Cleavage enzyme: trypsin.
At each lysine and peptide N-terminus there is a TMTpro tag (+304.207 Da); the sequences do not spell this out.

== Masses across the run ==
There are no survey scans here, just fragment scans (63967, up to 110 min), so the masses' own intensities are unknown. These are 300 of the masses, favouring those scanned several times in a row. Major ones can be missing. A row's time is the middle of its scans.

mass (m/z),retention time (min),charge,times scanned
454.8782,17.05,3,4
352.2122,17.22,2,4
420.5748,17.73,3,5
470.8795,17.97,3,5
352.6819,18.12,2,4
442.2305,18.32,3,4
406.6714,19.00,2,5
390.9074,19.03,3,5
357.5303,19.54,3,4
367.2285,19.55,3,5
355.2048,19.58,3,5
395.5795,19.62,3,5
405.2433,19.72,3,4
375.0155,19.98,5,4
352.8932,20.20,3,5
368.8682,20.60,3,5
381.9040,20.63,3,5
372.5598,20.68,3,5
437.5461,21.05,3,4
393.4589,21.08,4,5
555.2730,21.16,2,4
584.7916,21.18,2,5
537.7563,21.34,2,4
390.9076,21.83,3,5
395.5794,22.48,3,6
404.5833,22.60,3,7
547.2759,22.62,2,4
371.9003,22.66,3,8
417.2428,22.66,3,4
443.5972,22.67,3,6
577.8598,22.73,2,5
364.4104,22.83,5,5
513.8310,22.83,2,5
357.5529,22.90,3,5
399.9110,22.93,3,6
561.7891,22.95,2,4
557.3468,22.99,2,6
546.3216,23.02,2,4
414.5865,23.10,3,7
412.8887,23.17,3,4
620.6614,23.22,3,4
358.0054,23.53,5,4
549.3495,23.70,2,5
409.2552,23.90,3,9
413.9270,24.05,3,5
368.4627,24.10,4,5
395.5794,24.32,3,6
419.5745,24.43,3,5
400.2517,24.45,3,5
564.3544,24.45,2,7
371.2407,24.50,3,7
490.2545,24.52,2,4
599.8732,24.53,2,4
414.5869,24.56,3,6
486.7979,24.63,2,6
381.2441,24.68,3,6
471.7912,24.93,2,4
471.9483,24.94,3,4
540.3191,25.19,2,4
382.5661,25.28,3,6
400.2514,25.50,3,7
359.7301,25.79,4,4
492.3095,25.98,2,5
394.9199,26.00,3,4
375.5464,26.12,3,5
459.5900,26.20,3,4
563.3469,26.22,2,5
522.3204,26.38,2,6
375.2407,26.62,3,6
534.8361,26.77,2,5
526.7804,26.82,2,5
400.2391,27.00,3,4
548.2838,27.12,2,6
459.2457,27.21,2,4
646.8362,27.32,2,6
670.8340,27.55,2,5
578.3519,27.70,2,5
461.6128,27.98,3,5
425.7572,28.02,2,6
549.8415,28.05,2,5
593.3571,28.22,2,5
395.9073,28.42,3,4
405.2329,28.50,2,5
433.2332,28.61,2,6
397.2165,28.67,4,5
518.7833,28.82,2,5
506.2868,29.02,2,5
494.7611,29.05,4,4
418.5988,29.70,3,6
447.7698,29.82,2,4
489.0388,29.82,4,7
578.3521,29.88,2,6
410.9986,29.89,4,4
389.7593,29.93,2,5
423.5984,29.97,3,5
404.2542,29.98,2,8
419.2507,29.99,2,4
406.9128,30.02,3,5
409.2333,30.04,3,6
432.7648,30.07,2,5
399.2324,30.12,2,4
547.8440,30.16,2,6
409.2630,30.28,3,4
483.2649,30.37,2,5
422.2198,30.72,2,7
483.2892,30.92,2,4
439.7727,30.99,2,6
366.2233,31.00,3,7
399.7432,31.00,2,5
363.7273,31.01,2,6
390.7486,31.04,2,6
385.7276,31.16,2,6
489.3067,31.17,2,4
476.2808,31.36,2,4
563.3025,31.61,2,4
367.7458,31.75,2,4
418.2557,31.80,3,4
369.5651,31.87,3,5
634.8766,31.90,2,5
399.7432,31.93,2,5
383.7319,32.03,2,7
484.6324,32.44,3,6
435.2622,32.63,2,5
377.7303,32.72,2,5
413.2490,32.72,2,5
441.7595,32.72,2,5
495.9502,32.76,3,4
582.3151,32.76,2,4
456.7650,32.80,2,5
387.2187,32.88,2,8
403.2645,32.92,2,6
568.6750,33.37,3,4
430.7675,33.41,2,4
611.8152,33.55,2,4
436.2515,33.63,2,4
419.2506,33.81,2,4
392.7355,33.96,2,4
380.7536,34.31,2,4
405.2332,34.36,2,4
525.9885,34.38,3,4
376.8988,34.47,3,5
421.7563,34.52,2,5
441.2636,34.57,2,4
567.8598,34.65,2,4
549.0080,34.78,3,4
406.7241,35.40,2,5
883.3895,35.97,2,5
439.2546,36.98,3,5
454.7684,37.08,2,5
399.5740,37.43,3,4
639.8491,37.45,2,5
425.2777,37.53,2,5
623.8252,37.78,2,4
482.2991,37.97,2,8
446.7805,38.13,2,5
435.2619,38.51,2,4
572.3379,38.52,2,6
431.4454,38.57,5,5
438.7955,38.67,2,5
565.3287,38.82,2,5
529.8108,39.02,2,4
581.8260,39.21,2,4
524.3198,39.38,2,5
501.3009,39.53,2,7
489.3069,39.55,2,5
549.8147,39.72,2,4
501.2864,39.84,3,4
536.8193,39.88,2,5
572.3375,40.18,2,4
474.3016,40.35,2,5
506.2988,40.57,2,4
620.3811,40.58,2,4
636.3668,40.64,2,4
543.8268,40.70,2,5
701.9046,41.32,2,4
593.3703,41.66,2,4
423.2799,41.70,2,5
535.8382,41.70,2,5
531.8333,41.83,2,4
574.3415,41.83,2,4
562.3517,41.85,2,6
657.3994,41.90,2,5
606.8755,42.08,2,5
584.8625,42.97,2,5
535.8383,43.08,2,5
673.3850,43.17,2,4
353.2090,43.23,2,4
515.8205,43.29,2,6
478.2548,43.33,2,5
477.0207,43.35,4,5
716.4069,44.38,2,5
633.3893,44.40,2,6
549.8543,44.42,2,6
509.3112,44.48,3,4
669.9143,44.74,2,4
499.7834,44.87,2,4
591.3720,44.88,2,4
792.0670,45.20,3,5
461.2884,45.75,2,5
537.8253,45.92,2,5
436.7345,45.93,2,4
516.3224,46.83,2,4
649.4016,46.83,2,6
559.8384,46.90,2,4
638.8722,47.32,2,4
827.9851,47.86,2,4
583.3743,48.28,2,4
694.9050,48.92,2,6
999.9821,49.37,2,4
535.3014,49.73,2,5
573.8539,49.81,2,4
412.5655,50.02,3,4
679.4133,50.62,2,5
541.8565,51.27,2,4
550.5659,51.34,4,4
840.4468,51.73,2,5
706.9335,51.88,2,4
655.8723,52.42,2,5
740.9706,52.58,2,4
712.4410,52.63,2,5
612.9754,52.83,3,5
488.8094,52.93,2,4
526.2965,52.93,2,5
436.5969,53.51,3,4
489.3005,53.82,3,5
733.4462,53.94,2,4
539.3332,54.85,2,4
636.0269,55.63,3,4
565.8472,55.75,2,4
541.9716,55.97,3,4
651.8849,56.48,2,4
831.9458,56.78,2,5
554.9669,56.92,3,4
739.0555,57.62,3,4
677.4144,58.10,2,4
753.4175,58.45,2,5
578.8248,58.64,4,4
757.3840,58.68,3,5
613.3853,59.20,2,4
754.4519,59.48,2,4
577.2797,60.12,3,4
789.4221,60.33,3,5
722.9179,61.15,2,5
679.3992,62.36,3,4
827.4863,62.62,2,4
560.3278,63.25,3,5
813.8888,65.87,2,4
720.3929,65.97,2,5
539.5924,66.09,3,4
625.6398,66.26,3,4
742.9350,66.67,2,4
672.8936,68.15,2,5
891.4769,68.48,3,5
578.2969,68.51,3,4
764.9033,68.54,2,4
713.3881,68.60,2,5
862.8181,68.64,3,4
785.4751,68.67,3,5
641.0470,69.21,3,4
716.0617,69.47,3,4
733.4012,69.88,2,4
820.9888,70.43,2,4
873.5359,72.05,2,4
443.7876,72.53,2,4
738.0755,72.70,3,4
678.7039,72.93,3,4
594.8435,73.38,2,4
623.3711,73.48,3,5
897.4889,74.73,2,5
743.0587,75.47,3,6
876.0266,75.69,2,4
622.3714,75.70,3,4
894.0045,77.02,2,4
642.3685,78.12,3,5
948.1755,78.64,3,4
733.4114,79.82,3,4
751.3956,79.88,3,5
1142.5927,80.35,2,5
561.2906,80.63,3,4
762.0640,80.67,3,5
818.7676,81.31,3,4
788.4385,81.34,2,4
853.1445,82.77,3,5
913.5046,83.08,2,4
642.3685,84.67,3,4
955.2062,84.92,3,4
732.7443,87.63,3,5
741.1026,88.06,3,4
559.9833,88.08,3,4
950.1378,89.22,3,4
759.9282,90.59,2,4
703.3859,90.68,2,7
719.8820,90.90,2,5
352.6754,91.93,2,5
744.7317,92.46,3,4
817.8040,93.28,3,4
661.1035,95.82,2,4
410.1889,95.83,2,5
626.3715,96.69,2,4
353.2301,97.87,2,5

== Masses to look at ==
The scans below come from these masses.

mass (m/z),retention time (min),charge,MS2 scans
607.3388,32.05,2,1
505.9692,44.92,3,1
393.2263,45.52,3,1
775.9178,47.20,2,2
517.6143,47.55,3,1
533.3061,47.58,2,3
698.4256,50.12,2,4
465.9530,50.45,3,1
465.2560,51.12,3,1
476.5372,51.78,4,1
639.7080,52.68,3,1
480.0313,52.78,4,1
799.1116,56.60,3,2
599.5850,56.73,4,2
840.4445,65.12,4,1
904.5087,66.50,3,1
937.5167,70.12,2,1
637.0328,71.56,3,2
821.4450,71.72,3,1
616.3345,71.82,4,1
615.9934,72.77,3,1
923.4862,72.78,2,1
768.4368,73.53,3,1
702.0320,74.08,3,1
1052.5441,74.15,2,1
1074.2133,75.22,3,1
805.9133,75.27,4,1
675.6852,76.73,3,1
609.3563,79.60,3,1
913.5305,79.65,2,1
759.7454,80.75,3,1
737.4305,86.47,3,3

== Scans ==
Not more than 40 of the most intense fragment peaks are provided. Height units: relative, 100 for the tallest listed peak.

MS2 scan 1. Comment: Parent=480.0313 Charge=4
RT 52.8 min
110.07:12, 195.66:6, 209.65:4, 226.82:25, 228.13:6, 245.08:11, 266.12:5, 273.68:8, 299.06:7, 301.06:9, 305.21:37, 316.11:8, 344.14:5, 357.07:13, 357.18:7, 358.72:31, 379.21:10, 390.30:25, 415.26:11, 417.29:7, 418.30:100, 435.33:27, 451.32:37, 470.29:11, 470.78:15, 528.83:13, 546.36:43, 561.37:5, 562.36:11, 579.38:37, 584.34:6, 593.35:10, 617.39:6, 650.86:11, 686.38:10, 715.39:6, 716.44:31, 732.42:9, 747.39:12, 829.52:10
Ions assigned:
451.32 y1
579.38 y2
716.44 y3
358.72 y3++
829.52 y4
415.26 y4++
528.83 y6++
593.35 y7++
650.86 y8++
686.38 y9++
418.30 b1
546.36 b2
617.39 b3
732.42 b4
561.37 y2-H2O
562.36 y2-NH3
470.78 y5-NH3++
584.34 y7-H2O++
715.39 b4-NH3
390.30 a1
228.13 int. VQ
245.08 int. DE
266.12 int. HQ
316.11 int. ADE
344.14 int. DEV
357.18 int. EVQ
379.21 int. QLH
110.07 imm(H)
305.21 tag ion
Assignment: LQADEVQLHQK - 99%

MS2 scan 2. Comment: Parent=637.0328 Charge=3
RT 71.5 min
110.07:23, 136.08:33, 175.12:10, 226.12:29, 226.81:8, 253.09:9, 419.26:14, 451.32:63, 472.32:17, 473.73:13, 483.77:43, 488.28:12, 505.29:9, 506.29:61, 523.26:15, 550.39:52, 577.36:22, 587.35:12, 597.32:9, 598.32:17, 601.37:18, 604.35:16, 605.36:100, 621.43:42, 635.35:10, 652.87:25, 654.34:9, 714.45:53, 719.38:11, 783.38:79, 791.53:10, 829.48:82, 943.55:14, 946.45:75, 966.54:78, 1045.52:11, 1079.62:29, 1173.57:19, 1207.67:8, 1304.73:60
Ions assigned:
175.12 y1
472.32 y4
601.37 y5
714.45 y6
829.48 y7
966.54 y8
483.77 y8++
1079.62 y9
1207.67 y10
1304.73 y11
652.87 y11++
419.26 b1
506.29 b2
605.36 b3
943.55 b6
598.32 b8++
719.38 b10++
488.28 b2-H2O
587.35 b3-H2O
577.36 a3
226.12 int. PQ
253.09 int. HD
110.07 imm(H)
Assignment: NSVPQIHDIELAIR - 80% / NSVPQLHDIEIAIR - 15%

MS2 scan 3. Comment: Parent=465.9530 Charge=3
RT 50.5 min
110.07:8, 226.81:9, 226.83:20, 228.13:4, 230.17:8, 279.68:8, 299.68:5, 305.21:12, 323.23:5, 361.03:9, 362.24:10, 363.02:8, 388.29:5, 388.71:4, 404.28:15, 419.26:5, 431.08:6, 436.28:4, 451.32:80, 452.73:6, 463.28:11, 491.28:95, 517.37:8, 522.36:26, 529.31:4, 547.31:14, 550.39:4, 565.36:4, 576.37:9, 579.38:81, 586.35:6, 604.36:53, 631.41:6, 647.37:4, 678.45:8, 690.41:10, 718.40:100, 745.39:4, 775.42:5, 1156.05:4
Ions assigned:
451.32 y1
522.36 y2
579.38 y3
678.45 y4
362.24 b1
491.28 b2
604.36 b3
718.40 b4
586.35 b3-H2O
463.28 a2
576.37 a3
690.41 a4
228.13 int. IN
305.21 tag ion
Assignment: GEINVGAK - 99%

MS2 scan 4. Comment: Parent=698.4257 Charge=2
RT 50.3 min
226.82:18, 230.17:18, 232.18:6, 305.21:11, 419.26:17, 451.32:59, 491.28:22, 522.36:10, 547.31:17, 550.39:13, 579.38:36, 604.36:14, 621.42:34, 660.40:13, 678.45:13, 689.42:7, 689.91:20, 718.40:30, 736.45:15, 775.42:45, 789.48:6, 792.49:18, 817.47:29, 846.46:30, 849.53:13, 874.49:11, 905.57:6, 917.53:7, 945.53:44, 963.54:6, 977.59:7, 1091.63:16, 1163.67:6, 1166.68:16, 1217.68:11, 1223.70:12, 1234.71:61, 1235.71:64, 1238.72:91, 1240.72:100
Same neutral mass as scan 3, in a different charge state and at about the same time. Recurring here: that scan's b2, b3, b4, y1, y2, y3 and y4.
Ions assigned:
451.32 y1
522.36 y2
579.38 y3
678.45 y4
792.49 y5
905.57 y6
491.28 b2
604.36 b3
718.40 b4
817.47 b5
874.49 b6
945.53 b7
789.48 a5
917.53 a7
689.42 p-H2O++
689.91 p-NH3++
305.21 tag ion
Assignment: GEINVGAK - 95%
Another precursor seems to contribute: NQLDAVK (2+, m/z 698.43): b2 547.31, y2 550.39, y3 621.42, b3 660.40, y4 736.45, b4 775.42, b5 846.46, y5 849.53, y6 977.59

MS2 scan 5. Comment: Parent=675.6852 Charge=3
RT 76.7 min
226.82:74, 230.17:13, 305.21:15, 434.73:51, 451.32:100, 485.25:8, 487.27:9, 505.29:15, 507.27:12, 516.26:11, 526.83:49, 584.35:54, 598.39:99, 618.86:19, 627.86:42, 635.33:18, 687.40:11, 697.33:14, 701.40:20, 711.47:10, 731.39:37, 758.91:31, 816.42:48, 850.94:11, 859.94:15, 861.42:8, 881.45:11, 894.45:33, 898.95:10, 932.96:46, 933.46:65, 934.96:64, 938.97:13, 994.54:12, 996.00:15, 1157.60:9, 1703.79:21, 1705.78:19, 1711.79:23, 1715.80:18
Ions assigned:
485.25 y3
697.33 y5
881.45 y7
994.54 y8
1157.60 y9
505.29 b2
731.39 b4
434.73 b5++
516.26 b6++
305.21 tag ion
Assignment: AEPEHYLALPDFYR - 99%

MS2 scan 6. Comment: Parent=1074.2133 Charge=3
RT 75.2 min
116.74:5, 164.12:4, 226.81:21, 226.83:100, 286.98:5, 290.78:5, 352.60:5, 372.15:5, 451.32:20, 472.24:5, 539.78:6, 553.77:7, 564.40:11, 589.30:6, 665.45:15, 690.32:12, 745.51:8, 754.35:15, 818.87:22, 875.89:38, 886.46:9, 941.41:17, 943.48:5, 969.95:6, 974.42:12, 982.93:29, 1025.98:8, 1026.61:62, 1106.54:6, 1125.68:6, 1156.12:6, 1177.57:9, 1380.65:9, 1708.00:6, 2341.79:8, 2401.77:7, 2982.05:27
Ions assigned:
451.32 y1
564.40 y2
665.45 y3
1026.61 y6
1125.68 y7
886.46 b5
943.48 b6
472.24 b6++
1106.54 b7
553.77 b7++
1177.57 b8
589.30 b8++
690.32 b10++
754.35 b11++
818.87 b12++
875.89 b13++
941.41 b14++
982.93 b15-H2O++
372.15 int. QEN
Assignment: LSHEDGYASDQENMTLVPTYTLK - 99%

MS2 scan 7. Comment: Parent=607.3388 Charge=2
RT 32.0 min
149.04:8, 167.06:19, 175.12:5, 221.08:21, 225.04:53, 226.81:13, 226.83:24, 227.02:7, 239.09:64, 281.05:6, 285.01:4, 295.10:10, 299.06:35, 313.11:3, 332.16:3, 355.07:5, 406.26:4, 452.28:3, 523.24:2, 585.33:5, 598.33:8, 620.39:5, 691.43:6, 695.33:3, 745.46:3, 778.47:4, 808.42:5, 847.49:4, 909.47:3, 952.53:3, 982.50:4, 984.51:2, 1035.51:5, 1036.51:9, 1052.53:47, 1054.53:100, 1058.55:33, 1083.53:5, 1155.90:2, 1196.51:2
Ions assigned:
175.12 y1
523.24 y5
695.33 y7
808.42 y8
406.26 b1
620.39 b3
691.43 b4
778.47 b5
952.53 b7
332.16 y3-NH3
847.49 b6-H2O
598.33 p-H2O++
Assignment: TLTASSSSR - 90%

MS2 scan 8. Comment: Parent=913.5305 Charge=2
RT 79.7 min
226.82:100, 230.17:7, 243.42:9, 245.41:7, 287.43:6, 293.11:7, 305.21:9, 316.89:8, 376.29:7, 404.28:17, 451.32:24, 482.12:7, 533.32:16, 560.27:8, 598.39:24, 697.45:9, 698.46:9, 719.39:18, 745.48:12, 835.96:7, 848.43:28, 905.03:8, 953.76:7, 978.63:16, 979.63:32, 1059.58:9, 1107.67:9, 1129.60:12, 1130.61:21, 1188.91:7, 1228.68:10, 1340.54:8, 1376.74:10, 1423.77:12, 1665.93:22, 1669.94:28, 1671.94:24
Ions assigned:
451.32 y1
598.39 y2
697.45 y3
978.63 y6
1107.67 y7
404.28 b1
533.32 b2
719.39 b4
848.43 b5
1129.60 b8
1228.68 b9
376.29 a1
305.21 tag ion
Assignment: VQ(deam)GEEPLAVFK - 99%

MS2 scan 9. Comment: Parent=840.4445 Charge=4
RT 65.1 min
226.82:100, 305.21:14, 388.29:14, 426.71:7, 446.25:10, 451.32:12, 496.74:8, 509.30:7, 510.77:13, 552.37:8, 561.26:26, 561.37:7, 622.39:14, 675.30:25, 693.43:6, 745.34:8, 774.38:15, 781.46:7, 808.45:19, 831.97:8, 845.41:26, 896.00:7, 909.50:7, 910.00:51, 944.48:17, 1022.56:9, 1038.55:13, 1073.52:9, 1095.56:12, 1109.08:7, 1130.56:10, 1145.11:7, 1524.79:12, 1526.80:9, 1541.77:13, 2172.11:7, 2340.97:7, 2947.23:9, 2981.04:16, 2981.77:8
Ions assigned:
561.26 y5
675.30 y6
774.38 y7
845.41 y8
944.48 y9
509.30 b2
622.39 b3
693.43 b4
808.45 b5
909.50 b6
1038.55 b7
1095.56 b8
910.00 b11++
1022.56 b14++
1526.80 b25-NH3++
781.46 int. GYQK
305.21 tag ion
Assignment: GFIADTEGYQKPAGATAQVAVNPSSDR - 99%

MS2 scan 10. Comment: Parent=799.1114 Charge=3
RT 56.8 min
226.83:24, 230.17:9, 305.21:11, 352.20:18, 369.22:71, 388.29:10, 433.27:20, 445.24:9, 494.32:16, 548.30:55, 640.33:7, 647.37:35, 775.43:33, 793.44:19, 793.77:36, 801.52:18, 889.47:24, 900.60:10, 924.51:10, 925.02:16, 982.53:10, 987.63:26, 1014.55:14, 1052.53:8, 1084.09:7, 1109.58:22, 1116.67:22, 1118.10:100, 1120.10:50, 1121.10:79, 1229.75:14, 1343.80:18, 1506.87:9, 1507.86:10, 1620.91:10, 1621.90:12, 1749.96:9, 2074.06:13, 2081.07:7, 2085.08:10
Ions assigned:
369.22 y3
801.52 y4
900.60 y5
987.63 y6
494.32 y6++
1116.67 y7
1229.75 y8
1343.80 y9
1506.87 y10
1620.91 y11
924.51 y13++
433.27 b1
548.30 b2
647.37 b3
775.43 b4
889.47 b5
1052.53 b6
352.20 y3-NH3
793.44 p-NH3+++
305.21 tag ion
793.77 p-NH3+++ isotope
925.02 y13++ isotope
1507.86 y10 isotope
1621.90 y11 isotope
Assignment: QDVQNYNLESVKPPR - 99%

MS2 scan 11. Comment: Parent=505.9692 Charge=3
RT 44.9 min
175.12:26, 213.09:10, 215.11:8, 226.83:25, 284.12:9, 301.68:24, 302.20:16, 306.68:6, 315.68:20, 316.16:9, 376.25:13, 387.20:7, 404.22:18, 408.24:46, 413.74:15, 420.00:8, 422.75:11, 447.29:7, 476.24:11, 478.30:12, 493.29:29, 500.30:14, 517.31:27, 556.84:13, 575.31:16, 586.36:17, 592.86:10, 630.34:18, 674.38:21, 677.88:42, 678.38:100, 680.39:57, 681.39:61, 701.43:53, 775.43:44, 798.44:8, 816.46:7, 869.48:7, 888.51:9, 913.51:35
Ions assigned:
175.12 y1
404.22 y4
517.31 y5
701.43 y7
816.46 y8
913.51 y9
376.25 b1
447.29 b2
302.20 b3++
408.24 b5++
500.30 b7++
556.84 b8++
215.11 y2-NH3
316.16 y3-NH3
387.20 y4-NH3
586.36 b3-NH3
798.44 b5-NH3
869.48 b6-NH3
284.12 int. PDA
Assignment: AARPDAIIATGR - 99%
Another precursor seems to contribute: TSHITVVVSDR (3+, m/z 506.63): y4 476.24, b2 493.29, y5 575.31, y6 674.38, y7 775.43, y8 888.51

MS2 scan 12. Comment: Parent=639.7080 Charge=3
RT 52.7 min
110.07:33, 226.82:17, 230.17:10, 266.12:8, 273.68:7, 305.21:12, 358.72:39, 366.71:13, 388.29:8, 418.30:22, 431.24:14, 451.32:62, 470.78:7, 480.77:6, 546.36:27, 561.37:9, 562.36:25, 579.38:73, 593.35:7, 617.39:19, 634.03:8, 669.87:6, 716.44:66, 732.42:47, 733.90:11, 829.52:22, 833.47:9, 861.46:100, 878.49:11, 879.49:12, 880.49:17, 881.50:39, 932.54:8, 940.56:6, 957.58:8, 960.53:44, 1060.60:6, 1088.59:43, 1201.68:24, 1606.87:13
The same neutral mass as scan 1, at another charge and at about the same time. The peaks in common include that scan's b3, b4, y1, y2, y3, y3++, y4 and y7++.
Ions assigned:
451.32 y1
579.38 y2
716.44 y3
358.72 y3++
829.52 y4
957.58 y5
593.35 y7++
418.30 b1
546.36 b2
617.39 b3
732.42 b4
861.46 b5
960.53 b6
1088.59 b7
1201.68 b8
669.87 b9++
733.90 b10++
561.37 y2-H2O
562.36 y2-NH3
940.56 y5-NH3
470.78 y5-NH3++
833.47 a5
932.54 a6
1060.60 a7
634.03 p-NH3+++
266.12 int. HQ
110.07 imm(H)
305.21 tag ion
Assignment: LQADEVQLHQK - 99%

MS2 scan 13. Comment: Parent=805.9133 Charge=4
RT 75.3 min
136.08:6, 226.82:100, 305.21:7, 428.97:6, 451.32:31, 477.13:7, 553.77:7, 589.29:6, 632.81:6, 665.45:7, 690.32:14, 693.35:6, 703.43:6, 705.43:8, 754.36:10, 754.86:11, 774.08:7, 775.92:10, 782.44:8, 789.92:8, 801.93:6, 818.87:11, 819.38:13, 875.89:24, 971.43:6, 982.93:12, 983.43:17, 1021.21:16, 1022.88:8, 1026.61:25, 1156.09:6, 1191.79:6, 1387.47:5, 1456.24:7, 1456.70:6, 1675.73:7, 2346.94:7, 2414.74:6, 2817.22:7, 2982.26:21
The same neutral mass as scan 6, at another charge and at about the same time. The peaks in common include that scan's b8++, b10++, b11++, b12++, b13++, y1, y3 and y6.
Ions assigned:
451.32 y1
665.45 y3
1026.61 y6
553.77 b7++
589.29 b8++
632.81 b9++
690.32 b10++
754.36 b11++
818.87 b12++
875.89 b13++
982.93 b15-H2O++
983.43 b15-NH3++
136.08 imm(Y)
305.21 tag ion
754.86 b11++ isotope
819.38 b12++ isotope
Assignment: LSHEDGYASDQENMTLVPTYTLK - 90%

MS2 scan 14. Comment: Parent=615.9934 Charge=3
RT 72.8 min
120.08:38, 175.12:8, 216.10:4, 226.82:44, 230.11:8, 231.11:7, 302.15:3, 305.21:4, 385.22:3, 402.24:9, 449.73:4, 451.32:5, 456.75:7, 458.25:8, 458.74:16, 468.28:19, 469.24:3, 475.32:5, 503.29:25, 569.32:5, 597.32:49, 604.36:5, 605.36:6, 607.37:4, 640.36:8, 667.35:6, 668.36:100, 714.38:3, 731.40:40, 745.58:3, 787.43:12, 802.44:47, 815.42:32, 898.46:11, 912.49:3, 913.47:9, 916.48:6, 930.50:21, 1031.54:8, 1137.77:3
Ions assigned:
175.12 y1
402.24 y3
503.29 y4
731.40 y6
802.44 y7
930.50 y8
1031.54 y9
468.28 b1
597.32 b2
668.36 b3
815.42 b4
916.48 b5
385.22 y3-NH3
714.38 y6-NH3
912.49 y8-H2O
913.47 y8-NH3
456.75 y8-H2O++
898.46 b5-H2O
569.32 a2
640.36 a3
787.43 a4
216.10 int. TN
230.11 int. TQ
120.08 imm(F)
305.21 tag ion
Assignment: YQ(deam)AFTQADLTNLR - 99%

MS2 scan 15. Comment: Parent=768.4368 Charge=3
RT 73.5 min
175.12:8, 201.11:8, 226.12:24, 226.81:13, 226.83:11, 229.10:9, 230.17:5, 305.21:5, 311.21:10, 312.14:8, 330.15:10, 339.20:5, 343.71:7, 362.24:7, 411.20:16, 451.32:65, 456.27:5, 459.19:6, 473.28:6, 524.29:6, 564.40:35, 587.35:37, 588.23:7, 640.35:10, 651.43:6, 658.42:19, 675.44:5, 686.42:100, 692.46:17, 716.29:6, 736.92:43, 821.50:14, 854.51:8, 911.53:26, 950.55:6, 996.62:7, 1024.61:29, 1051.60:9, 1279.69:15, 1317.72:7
Ions assigned:
451.32 y1
564.40 y2
692.46 y3
821.50 y4
950.55 y5
1051.60 y6
1279.69 y8
640.35 y8++
362.24 b1
587.35 b3
686.42 b4
854.51 b6
911.53 b7
1024.61 b8
675.44 y3-NH3
658.42 a4
996.62 a8
201.11 int. PM-CO
226.12 int. PQ
229.10 int. PM
312.14 int. PMT-H2O
330.15 int. PMT
339.20 int. PAGL
459.19 int. PMTE
588.23 int. PMTEE
716.29 int. PMTEEQ
305.21 tag ion
Assignment: GPQVPAGLPMTEEQLK - 99%

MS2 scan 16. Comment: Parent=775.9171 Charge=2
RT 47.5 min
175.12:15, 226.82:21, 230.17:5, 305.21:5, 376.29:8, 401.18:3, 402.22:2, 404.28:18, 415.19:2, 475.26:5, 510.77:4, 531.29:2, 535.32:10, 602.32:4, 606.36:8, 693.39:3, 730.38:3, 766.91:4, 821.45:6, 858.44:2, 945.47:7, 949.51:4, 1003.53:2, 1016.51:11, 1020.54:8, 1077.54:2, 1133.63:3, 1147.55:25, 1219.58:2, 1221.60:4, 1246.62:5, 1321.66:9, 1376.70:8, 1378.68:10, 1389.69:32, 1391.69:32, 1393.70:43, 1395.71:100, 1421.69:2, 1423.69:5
Ions assigned:
175.12 y1
531.29 y4
602.32 y5
730.38 y6
858.44 y7
945.47 y8
1016.51 y9
1147.55 y10
404.28 b1
535.32 b2
606.36 b3
693.39 b4
821.45 b5
949.51 b6
1020.54 b7
1133.63 b8
401.18 y3-NH3
376.29 a1
766.91 p-H2O++
415.19 int. ASQQ
305.21 tag ion
Assignment: VMASQQALQDR - 99%

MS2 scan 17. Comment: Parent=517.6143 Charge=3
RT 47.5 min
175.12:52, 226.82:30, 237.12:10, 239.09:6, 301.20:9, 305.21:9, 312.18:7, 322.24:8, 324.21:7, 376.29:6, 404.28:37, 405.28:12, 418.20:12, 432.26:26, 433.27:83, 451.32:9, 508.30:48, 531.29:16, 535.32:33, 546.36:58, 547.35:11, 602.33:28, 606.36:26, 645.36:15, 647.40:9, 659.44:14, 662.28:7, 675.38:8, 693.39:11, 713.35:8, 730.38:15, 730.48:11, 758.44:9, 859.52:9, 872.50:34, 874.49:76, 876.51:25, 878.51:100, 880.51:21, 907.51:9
Same neutral mass as scan 16, at another charge and at about the same time. The peaks in common include that scan's b1, b2, b3, b4, y1, y4, y5 and y6.
Ions assigned:
175.12 y1
418.20 y3
531.29 y4
602.33 y5
730.38 y6
404.28 b1
535.32 b2
606.36 b3
693.39 b4
713.35 y6-NH3
675.38 b4-H2O
376.29 a1
305.21 tag ion
Assignment: VMASQQALQDR - 99%

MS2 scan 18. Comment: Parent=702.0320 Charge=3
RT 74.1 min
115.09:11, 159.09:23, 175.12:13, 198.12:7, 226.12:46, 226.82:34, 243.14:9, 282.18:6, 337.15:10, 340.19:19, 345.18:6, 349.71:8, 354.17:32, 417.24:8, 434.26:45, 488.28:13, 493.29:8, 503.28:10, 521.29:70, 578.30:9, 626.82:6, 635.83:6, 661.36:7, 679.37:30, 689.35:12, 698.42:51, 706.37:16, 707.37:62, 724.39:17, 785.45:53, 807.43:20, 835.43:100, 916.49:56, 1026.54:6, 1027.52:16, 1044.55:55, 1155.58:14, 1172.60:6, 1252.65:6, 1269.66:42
Ions assigned:
175.12 y1
417.24 y3
488.28 y4
698.42 y6
349.71 y6++
785.45 y7
916.49 y8
1044.55 y9
1172.60 y10
1269.66 y11
434.26 b1
521.29 b2
707.37 b3
835.43 b4
1026.54 y9-H2O
1027.52 y9-NH3
1155.58 y10-NH3
626.82 y11-NH3++
503.28 b2-H2O
689.35 b3-H2O
493.29 a2
679.37 a3
807.43 a4
198.12 int. QP-CO
226.12 int. QP
282.18 int. PLA
354.17 int. QPQ
159.09 imm(W)
Assignment: ESWQPQQMSPLALER - 99%

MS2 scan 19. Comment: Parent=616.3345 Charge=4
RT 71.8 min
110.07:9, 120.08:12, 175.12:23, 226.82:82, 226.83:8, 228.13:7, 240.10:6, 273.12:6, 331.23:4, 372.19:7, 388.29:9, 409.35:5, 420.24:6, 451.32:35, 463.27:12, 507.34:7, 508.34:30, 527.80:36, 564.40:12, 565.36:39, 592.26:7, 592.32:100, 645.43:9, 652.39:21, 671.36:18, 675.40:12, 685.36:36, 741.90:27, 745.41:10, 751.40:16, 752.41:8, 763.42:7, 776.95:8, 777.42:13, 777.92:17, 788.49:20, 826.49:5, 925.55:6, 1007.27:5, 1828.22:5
Ions assigned:
451.32 y1
508.34 y2
565.36 y3
652.39 y4
420.24 b1
675.40 b4
788.49 b5
925.55 b6
463.27 b6++
527.80 b7++
592.32 b8++
685.36 b9++
741.90 b10++
777.42 b11++
763.42 y5-NH3
273.12 int. QSG
110.07 imm(H)
777.92 b11++ isotope
Assignment: DLAAIHEEWLAEQSGGK - 99%

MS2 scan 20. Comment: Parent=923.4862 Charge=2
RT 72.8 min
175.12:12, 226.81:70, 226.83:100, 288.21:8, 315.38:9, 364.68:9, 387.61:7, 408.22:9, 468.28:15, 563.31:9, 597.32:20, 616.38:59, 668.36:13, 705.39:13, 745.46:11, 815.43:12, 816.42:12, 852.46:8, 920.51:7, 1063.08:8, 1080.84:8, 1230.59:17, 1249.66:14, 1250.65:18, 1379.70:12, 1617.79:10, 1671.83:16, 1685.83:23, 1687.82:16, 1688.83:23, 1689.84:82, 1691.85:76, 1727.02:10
Same neutral mass as scan 14, at another charge and at about the same time. Shared peaks include scan 14's b1, b2, b3, b4 and y1.
Ions assigned:
175.12 y1
288.21 y2
616.38 y5
1249.66 y11
468.28 b1
597.32 b2
668.36 b3
815.43 b4
1230.59 b8
1250.65 y11 isotope
Assignment: YQ(deam)AFTQADLTNLR - 99%

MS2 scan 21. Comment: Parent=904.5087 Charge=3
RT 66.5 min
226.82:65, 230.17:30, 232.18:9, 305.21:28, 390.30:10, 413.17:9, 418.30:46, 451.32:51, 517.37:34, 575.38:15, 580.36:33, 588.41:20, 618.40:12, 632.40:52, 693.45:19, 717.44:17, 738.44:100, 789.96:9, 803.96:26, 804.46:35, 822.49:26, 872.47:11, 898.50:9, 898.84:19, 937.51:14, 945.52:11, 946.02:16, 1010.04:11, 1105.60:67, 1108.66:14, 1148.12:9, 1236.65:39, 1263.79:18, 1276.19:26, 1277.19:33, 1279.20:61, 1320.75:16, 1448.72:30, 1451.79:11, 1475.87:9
Ions assigned:
451.32 y1
580.36 y2
693.45 y3
822.49 y4
937.51 y5
1105.60 y7
1236.65 y8
1448.72 y10
418.30 b1
517.37 b2
588.41 b3
717.44 b4
575.38 b5++
1263.79 b6
632.40 b6++
1475.87 b8
738.44 b8++
803.96 b9++
945.52 b12++
1010.04 b13++
390.30 a1
898.50 p-H2O+++
898.84 p-NH3+++
413.17 int. PADE
305.21 tag ion
804.46 b9++ isotope
946.02 b12++ isotope
Assignment: LVAEKNPDMPADELEK - 99%

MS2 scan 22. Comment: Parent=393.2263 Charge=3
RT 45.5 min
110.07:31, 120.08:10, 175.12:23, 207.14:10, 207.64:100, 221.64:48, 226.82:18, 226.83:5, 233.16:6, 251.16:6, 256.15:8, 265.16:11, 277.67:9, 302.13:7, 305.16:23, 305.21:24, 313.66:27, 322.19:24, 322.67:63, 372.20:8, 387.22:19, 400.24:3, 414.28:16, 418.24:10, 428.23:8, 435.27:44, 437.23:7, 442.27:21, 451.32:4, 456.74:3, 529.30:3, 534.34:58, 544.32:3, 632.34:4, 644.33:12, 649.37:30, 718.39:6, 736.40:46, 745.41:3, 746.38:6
Ions assigned:
175.12 y1
322.19 y2
435.27 y3
534.34 y4
649.37 y5
736.40 y6
442.27 b1
221.64 b1++
529.30 b2
265.16 b2++
644.33 b3
322.67 b3++
372.20 b4++
305.16 y2-NH3
418.24 y3-NH3
632.34 y5-NH3
718.39 y6-H2O
256.15 b2-H2O++
313.66 b3-H2O++
414.28 a1
387.22 p-H2O+++
302.13 int. SDV
110.07 imm(H)
120.08 imm(F)
305.21 tag ion
Assignment: HSDVLFR - 99%

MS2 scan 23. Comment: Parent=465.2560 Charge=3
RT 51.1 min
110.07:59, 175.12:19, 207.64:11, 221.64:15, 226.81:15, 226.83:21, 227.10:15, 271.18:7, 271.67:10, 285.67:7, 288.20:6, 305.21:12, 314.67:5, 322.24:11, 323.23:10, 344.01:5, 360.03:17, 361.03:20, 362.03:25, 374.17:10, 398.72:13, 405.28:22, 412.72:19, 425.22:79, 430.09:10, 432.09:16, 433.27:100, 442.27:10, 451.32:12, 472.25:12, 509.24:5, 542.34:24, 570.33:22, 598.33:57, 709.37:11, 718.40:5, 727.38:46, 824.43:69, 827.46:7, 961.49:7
Ions assigned:
175.12 y1
288.20 y2
598.33 y4
727.38 y5
824.43 y6
412.72 y6++
961.49 y7
433.27 b1
570.33 b2
285.67 b2++
398.72 b4++
472.25 b5++
271.18 y2-NH3
709.37 y5-H2O
405.28 a1
542.34 a2
227.10 int. PE
374.17 int. PEF
110.07 imm(H)
305.21 tag ion
Assignment: QHPEFYLR - 99%

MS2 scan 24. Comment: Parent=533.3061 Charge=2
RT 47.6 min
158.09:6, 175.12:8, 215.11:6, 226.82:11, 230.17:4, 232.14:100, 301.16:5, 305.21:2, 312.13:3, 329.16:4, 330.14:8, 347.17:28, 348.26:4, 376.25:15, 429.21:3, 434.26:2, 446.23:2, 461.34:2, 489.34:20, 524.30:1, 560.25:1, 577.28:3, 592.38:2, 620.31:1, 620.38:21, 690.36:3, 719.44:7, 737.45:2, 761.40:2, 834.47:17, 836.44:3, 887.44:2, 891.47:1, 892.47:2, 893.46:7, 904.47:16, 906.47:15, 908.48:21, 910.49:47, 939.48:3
Ions assigned:
175.12 y1
232.14 y2
347.17 y3
446.23 y4
577.28 y5
690.36 y6
376.25 b1
489.34 b2
620.38 b3
719.44 b4
834.47 b5
158.09 y1-NH3
215.11 y2-NH3
329.16 y3-H2O
330.14 y3-NH3
429.21 y4-NH3
560.25 y5-NH3
348.26 a1
461.34 a2
592.38 a3
524.30 p-H2O++
305.21 tag ion
Assignment: AIMVN(deam)GR - 99%

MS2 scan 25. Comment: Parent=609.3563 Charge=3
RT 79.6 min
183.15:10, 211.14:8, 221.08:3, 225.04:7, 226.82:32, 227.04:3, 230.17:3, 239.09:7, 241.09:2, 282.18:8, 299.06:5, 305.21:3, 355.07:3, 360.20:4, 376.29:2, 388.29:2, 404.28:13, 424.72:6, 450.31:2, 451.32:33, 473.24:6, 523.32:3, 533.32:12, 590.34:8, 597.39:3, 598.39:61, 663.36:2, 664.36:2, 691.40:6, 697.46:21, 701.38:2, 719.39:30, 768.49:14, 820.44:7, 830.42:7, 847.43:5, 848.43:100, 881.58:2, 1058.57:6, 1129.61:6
The same neutral mass as scan 8, at another charge and at about the same time. The peaks in common include scan 8's b1, b2, b4, b5, b8, y1, y2 and y3.
Ions assigned:
451.32 y1
598.39 y2
697.46 y3
768.49 y4
881.58 y5
404.28 b1
533.32 b2
590.34 b3
719.39 b4
848.43 b5
1058.57 b7
1129.61 b8
701.38 b4-H2O
830.42 b5-H2O
376.29 a1
820.44 a5
183.15 int. PL-CO
211.14 int. PL
282.18 int. PLA
305.21 tag ion
Assignment: VQ(deam)GEEPLAVFK - 99%

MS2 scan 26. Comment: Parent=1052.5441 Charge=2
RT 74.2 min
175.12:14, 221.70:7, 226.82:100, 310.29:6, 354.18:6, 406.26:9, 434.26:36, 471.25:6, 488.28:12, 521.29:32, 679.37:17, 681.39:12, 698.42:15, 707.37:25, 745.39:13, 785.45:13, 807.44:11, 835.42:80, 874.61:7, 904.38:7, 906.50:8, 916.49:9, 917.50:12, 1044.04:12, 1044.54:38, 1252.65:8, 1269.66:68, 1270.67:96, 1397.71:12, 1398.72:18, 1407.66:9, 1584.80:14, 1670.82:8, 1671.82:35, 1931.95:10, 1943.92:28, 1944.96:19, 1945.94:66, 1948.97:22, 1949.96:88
The same neutral mass as scan 18, in a different charge state and at about the same time. Shared peaks include scan 18's b4, y1, y4, y6, y7, y8, y9 and y11.
Ions assigned:
175.12 y1
488.28 y4
698.42 y6
785.45 y7
916.49 y8
1044.54 y9
1269.66 y11
1397.71 y12
1670.82 y14
434.26 b1
521.29 b2
707.37 b3
835.42 b4
471.25 y4-NH3
681.39 y6-NH3
1252.65 y11-NH3
406.26 a1
679.37 a3
1044.04 p-NH3++
354.18 int. QPQ
1270.67 y11 isotope
1398.72 y12 isotope
Assignment: ESWQPQQMSPLALER - 99%

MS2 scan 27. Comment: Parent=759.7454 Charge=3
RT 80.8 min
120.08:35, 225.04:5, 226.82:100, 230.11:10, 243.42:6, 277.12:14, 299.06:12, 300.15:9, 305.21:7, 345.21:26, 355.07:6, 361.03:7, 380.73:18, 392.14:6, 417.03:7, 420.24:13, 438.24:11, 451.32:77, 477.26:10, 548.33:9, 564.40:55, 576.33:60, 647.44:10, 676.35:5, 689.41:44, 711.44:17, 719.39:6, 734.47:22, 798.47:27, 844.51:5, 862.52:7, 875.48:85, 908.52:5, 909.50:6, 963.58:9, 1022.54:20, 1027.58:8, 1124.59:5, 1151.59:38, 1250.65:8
Ions assigned:
451.32 y1
564.40 y2
711.44 y3
798.47 y4
1027.58 y6
420.24 b1
477.26 b2
576.33 b3
689.41 b4
875.48 b6
1022.54 b7
1151.59 b8
1250.65 b9
647.44 y3-CH4SO
734.47 y4-CH4SO
862.52 y5-CH4SO
908.52 y5-H2O
909.50 y5-NH3
963.58 y6-CH4SO
548.33 a3
230.11 int. TQ
277.12 int. FE
300.15 int. IAD
392.14 int. DFE
120.08 imm(F)
305.21 tag ion
Assignment: DGVIADFEVTQSM(ox)LK - 99%

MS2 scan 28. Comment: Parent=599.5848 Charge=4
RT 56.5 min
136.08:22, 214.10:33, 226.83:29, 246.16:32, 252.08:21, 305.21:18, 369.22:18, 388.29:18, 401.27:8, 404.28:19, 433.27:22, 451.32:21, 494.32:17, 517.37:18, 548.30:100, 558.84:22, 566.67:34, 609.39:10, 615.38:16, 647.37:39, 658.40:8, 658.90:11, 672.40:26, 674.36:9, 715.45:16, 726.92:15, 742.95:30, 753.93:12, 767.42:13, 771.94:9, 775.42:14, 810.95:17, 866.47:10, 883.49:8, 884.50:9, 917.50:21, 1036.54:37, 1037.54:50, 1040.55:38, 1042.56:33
The same neutral mass as scan 10, at another charge and at about the same time. Shared peaks include scan 10's b1, b2, b3, b4, y3 and y6++.
Ions assigned:
369.22 y3
401.27 y4++
494.32 y6++
558.84 y7++
615.38 y8++
672.40 y9++
753.93 y10++
810.95 y11++
433.27 b1
548.30 b2
647.37 b3
775.42 b4
866.47 y12-NH3++
136.08 imm(Y)
305.21 tag ion
Assignment: QDVQNYNLESVKPPR - 99%

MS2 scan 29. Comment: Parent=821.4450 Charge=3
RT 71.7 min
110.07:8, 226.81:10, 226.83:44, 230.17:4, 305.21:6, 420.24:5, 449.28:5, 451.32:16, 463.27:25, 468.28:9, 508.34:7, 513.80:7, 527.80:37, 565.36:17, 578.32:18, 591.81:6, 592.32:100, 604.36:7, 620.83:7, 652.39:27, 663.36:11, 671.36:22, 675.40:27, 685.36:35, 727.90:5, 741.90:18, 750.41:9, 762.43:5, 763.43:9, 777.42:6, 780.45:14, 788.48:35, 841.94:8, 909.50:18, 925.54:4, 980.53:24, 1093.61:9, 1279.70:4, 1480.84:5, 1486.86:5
Same neutral mass as scan 19, in a different charge state and at about the same time. Recurring here: that scan's b8++, b9++, b10++, b11++, y1, y2, y3 and y4.
Ions assigned:
451.32 y1
508.34 y2
565.36 y3
652.39 y4
780.45 y5
909.50 y6
980.53 y7
1093.61 y8
1279.70 y9
420.24 b1
604.36 b3
675.40 b4
788.48 b5
925.54 b6
463.27 b6++
527.80 b7++
592.32 b8++
685.36 b9++
741.90 b10++
777.42 b11++
841.94 b12++
762.43 y5-H2O
763.43 y5-NH3
110.07 imm(H)
305.21 tag ion
Assignment: DLAAIHEEWLAEQSGGK - 99%

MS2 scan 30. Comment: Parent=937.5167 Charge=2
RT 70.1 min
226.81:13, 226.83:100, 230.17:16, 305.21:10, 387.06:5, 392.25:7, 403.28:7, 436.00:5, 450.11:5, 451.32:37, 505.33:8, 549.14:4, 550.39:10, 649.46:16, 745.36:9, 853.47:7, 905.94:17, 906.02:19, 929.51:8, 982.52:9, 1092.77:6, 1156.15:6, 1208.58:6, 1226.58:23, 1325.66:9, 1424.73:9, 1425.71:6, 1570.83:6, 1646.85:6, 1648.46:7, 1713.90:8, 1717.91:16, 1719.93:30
Ions assigned: no ion series assigned
Assignment: no peptide assigned

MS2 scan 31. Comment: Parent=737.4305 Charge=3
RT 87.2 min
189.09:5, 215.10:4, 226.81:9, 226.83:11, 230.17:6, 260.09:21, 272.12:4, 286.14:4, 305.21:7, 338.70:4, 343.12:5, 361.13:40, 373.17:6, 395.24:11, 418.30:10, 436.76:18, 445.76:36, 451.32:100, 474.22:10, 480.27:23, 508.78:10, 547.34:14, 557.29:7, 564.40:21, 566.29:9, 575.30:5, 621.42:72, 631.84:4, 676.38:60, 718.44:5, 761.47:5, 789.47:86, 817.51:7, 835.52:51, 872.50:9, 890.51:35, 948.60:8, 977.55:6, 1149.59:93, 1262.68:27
Ions assigned:
451.32 y1
564.40 y2
621.42 y3
835.52 y5
948.60 y6
418.30 b1
547.34 b2
676.38 b3
789.47 b4
890.51 b5
977.55 b6
1149.59 b8
1262.68 b9
718.44 y4-H2O
817.51 y5-H2O
872.50 b5-H2O
761.47 a4
189.09 int. TS
215.10 int. VD
260.09 int. SGD
272.12 int. VDG
286.14 int. GDL
361.13 int. TSGD
373.17 int. SGDL
305.21 tag ion
Assignment: LEEITSGDLIVDGLK - 99%

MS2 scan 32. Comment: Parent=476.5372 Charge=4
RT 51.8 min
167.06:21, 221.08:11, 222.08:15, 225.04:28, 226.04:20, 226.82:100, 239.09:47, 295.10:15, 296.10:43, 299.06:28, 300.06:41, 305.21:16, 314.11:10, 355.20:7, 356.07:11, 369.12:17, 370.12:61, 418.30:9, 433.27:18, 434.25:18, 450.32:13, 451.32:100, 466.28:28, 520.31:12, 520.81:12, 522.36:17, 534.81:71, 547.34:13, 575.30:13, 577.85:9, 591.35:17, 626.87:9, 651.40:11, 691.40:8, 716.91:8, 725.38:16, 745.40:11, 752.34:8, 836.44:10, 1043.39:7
Ions assigned:
451.32 y1
522.36 y2
651.40 y3
434.25 b1
547.34 b2
466.28 b5++
534.81 b6++
591.35 b7++
626.87 b8++
691.40 b9++
305.21 tag ion
Assignment: EIIDRHLAEAK - 99%

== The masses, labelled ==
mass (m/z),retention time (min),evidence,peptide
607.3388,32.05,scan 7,TLTASSSSR
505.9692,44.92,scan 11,AARPDAIIATGR
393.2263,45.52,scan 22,HSDVLFR
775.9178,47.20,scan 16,VMASQQALQDR
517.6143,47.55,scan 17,VMASQQALQDR
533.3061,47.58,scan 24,AIMVN(deam)GR
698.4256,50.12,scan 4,GEINVGAK
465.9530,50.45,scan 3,GEINVGAK
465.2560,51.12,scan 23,QHPEFYLR
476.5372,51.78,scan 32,EIIDRHLAEAK
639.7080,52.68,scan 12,LQADEVQLHQK
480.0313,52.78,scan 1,LQADEVQLHQK
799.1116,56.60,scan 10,QDVQNYNLESVKPPR
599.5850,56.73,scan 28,QDVQNYNLESVKPPR
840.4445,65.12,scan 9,GFIADTEGYQKPAGATAQVAVNPSSDR
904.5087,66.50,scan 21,LVAEKNPDMPADELEK
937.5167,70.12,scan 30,not assigned
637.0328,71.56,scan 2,NSVPQIHDIELAIR (I or L uncertain)
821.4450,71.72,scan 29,DLAAIHEEWLAEQSGGK
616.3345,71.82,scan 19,DLAAIHEEWLAEQSGGK
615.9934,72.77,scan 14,YQ(deam)AFTQADLTNLR
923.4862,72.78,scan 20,YQ(deam)AFTQADLTNLR
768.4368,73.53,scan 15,GPQVPAGLPMTEEQLK
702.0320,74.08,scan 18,ESWQPQQMSPLALER
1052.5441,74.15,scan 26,ESWQPQQMSPLALER
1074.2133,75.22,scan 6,LSHEDGYASDQENMTLVPTYTLK
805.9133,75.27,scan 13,LSHEDGYASDQENMTLVPTYTLK
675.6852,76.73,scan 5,AEPEHYLALPDFYR
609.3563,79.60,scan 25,VQ(deam)GEEPLAVFK
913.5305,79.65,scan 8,VQ(deam)GEEPLAVFK
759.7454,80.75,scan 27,DGVIADFEVTQSM(ox)LK
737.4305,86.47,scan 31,LEEITSGDLIVDGLK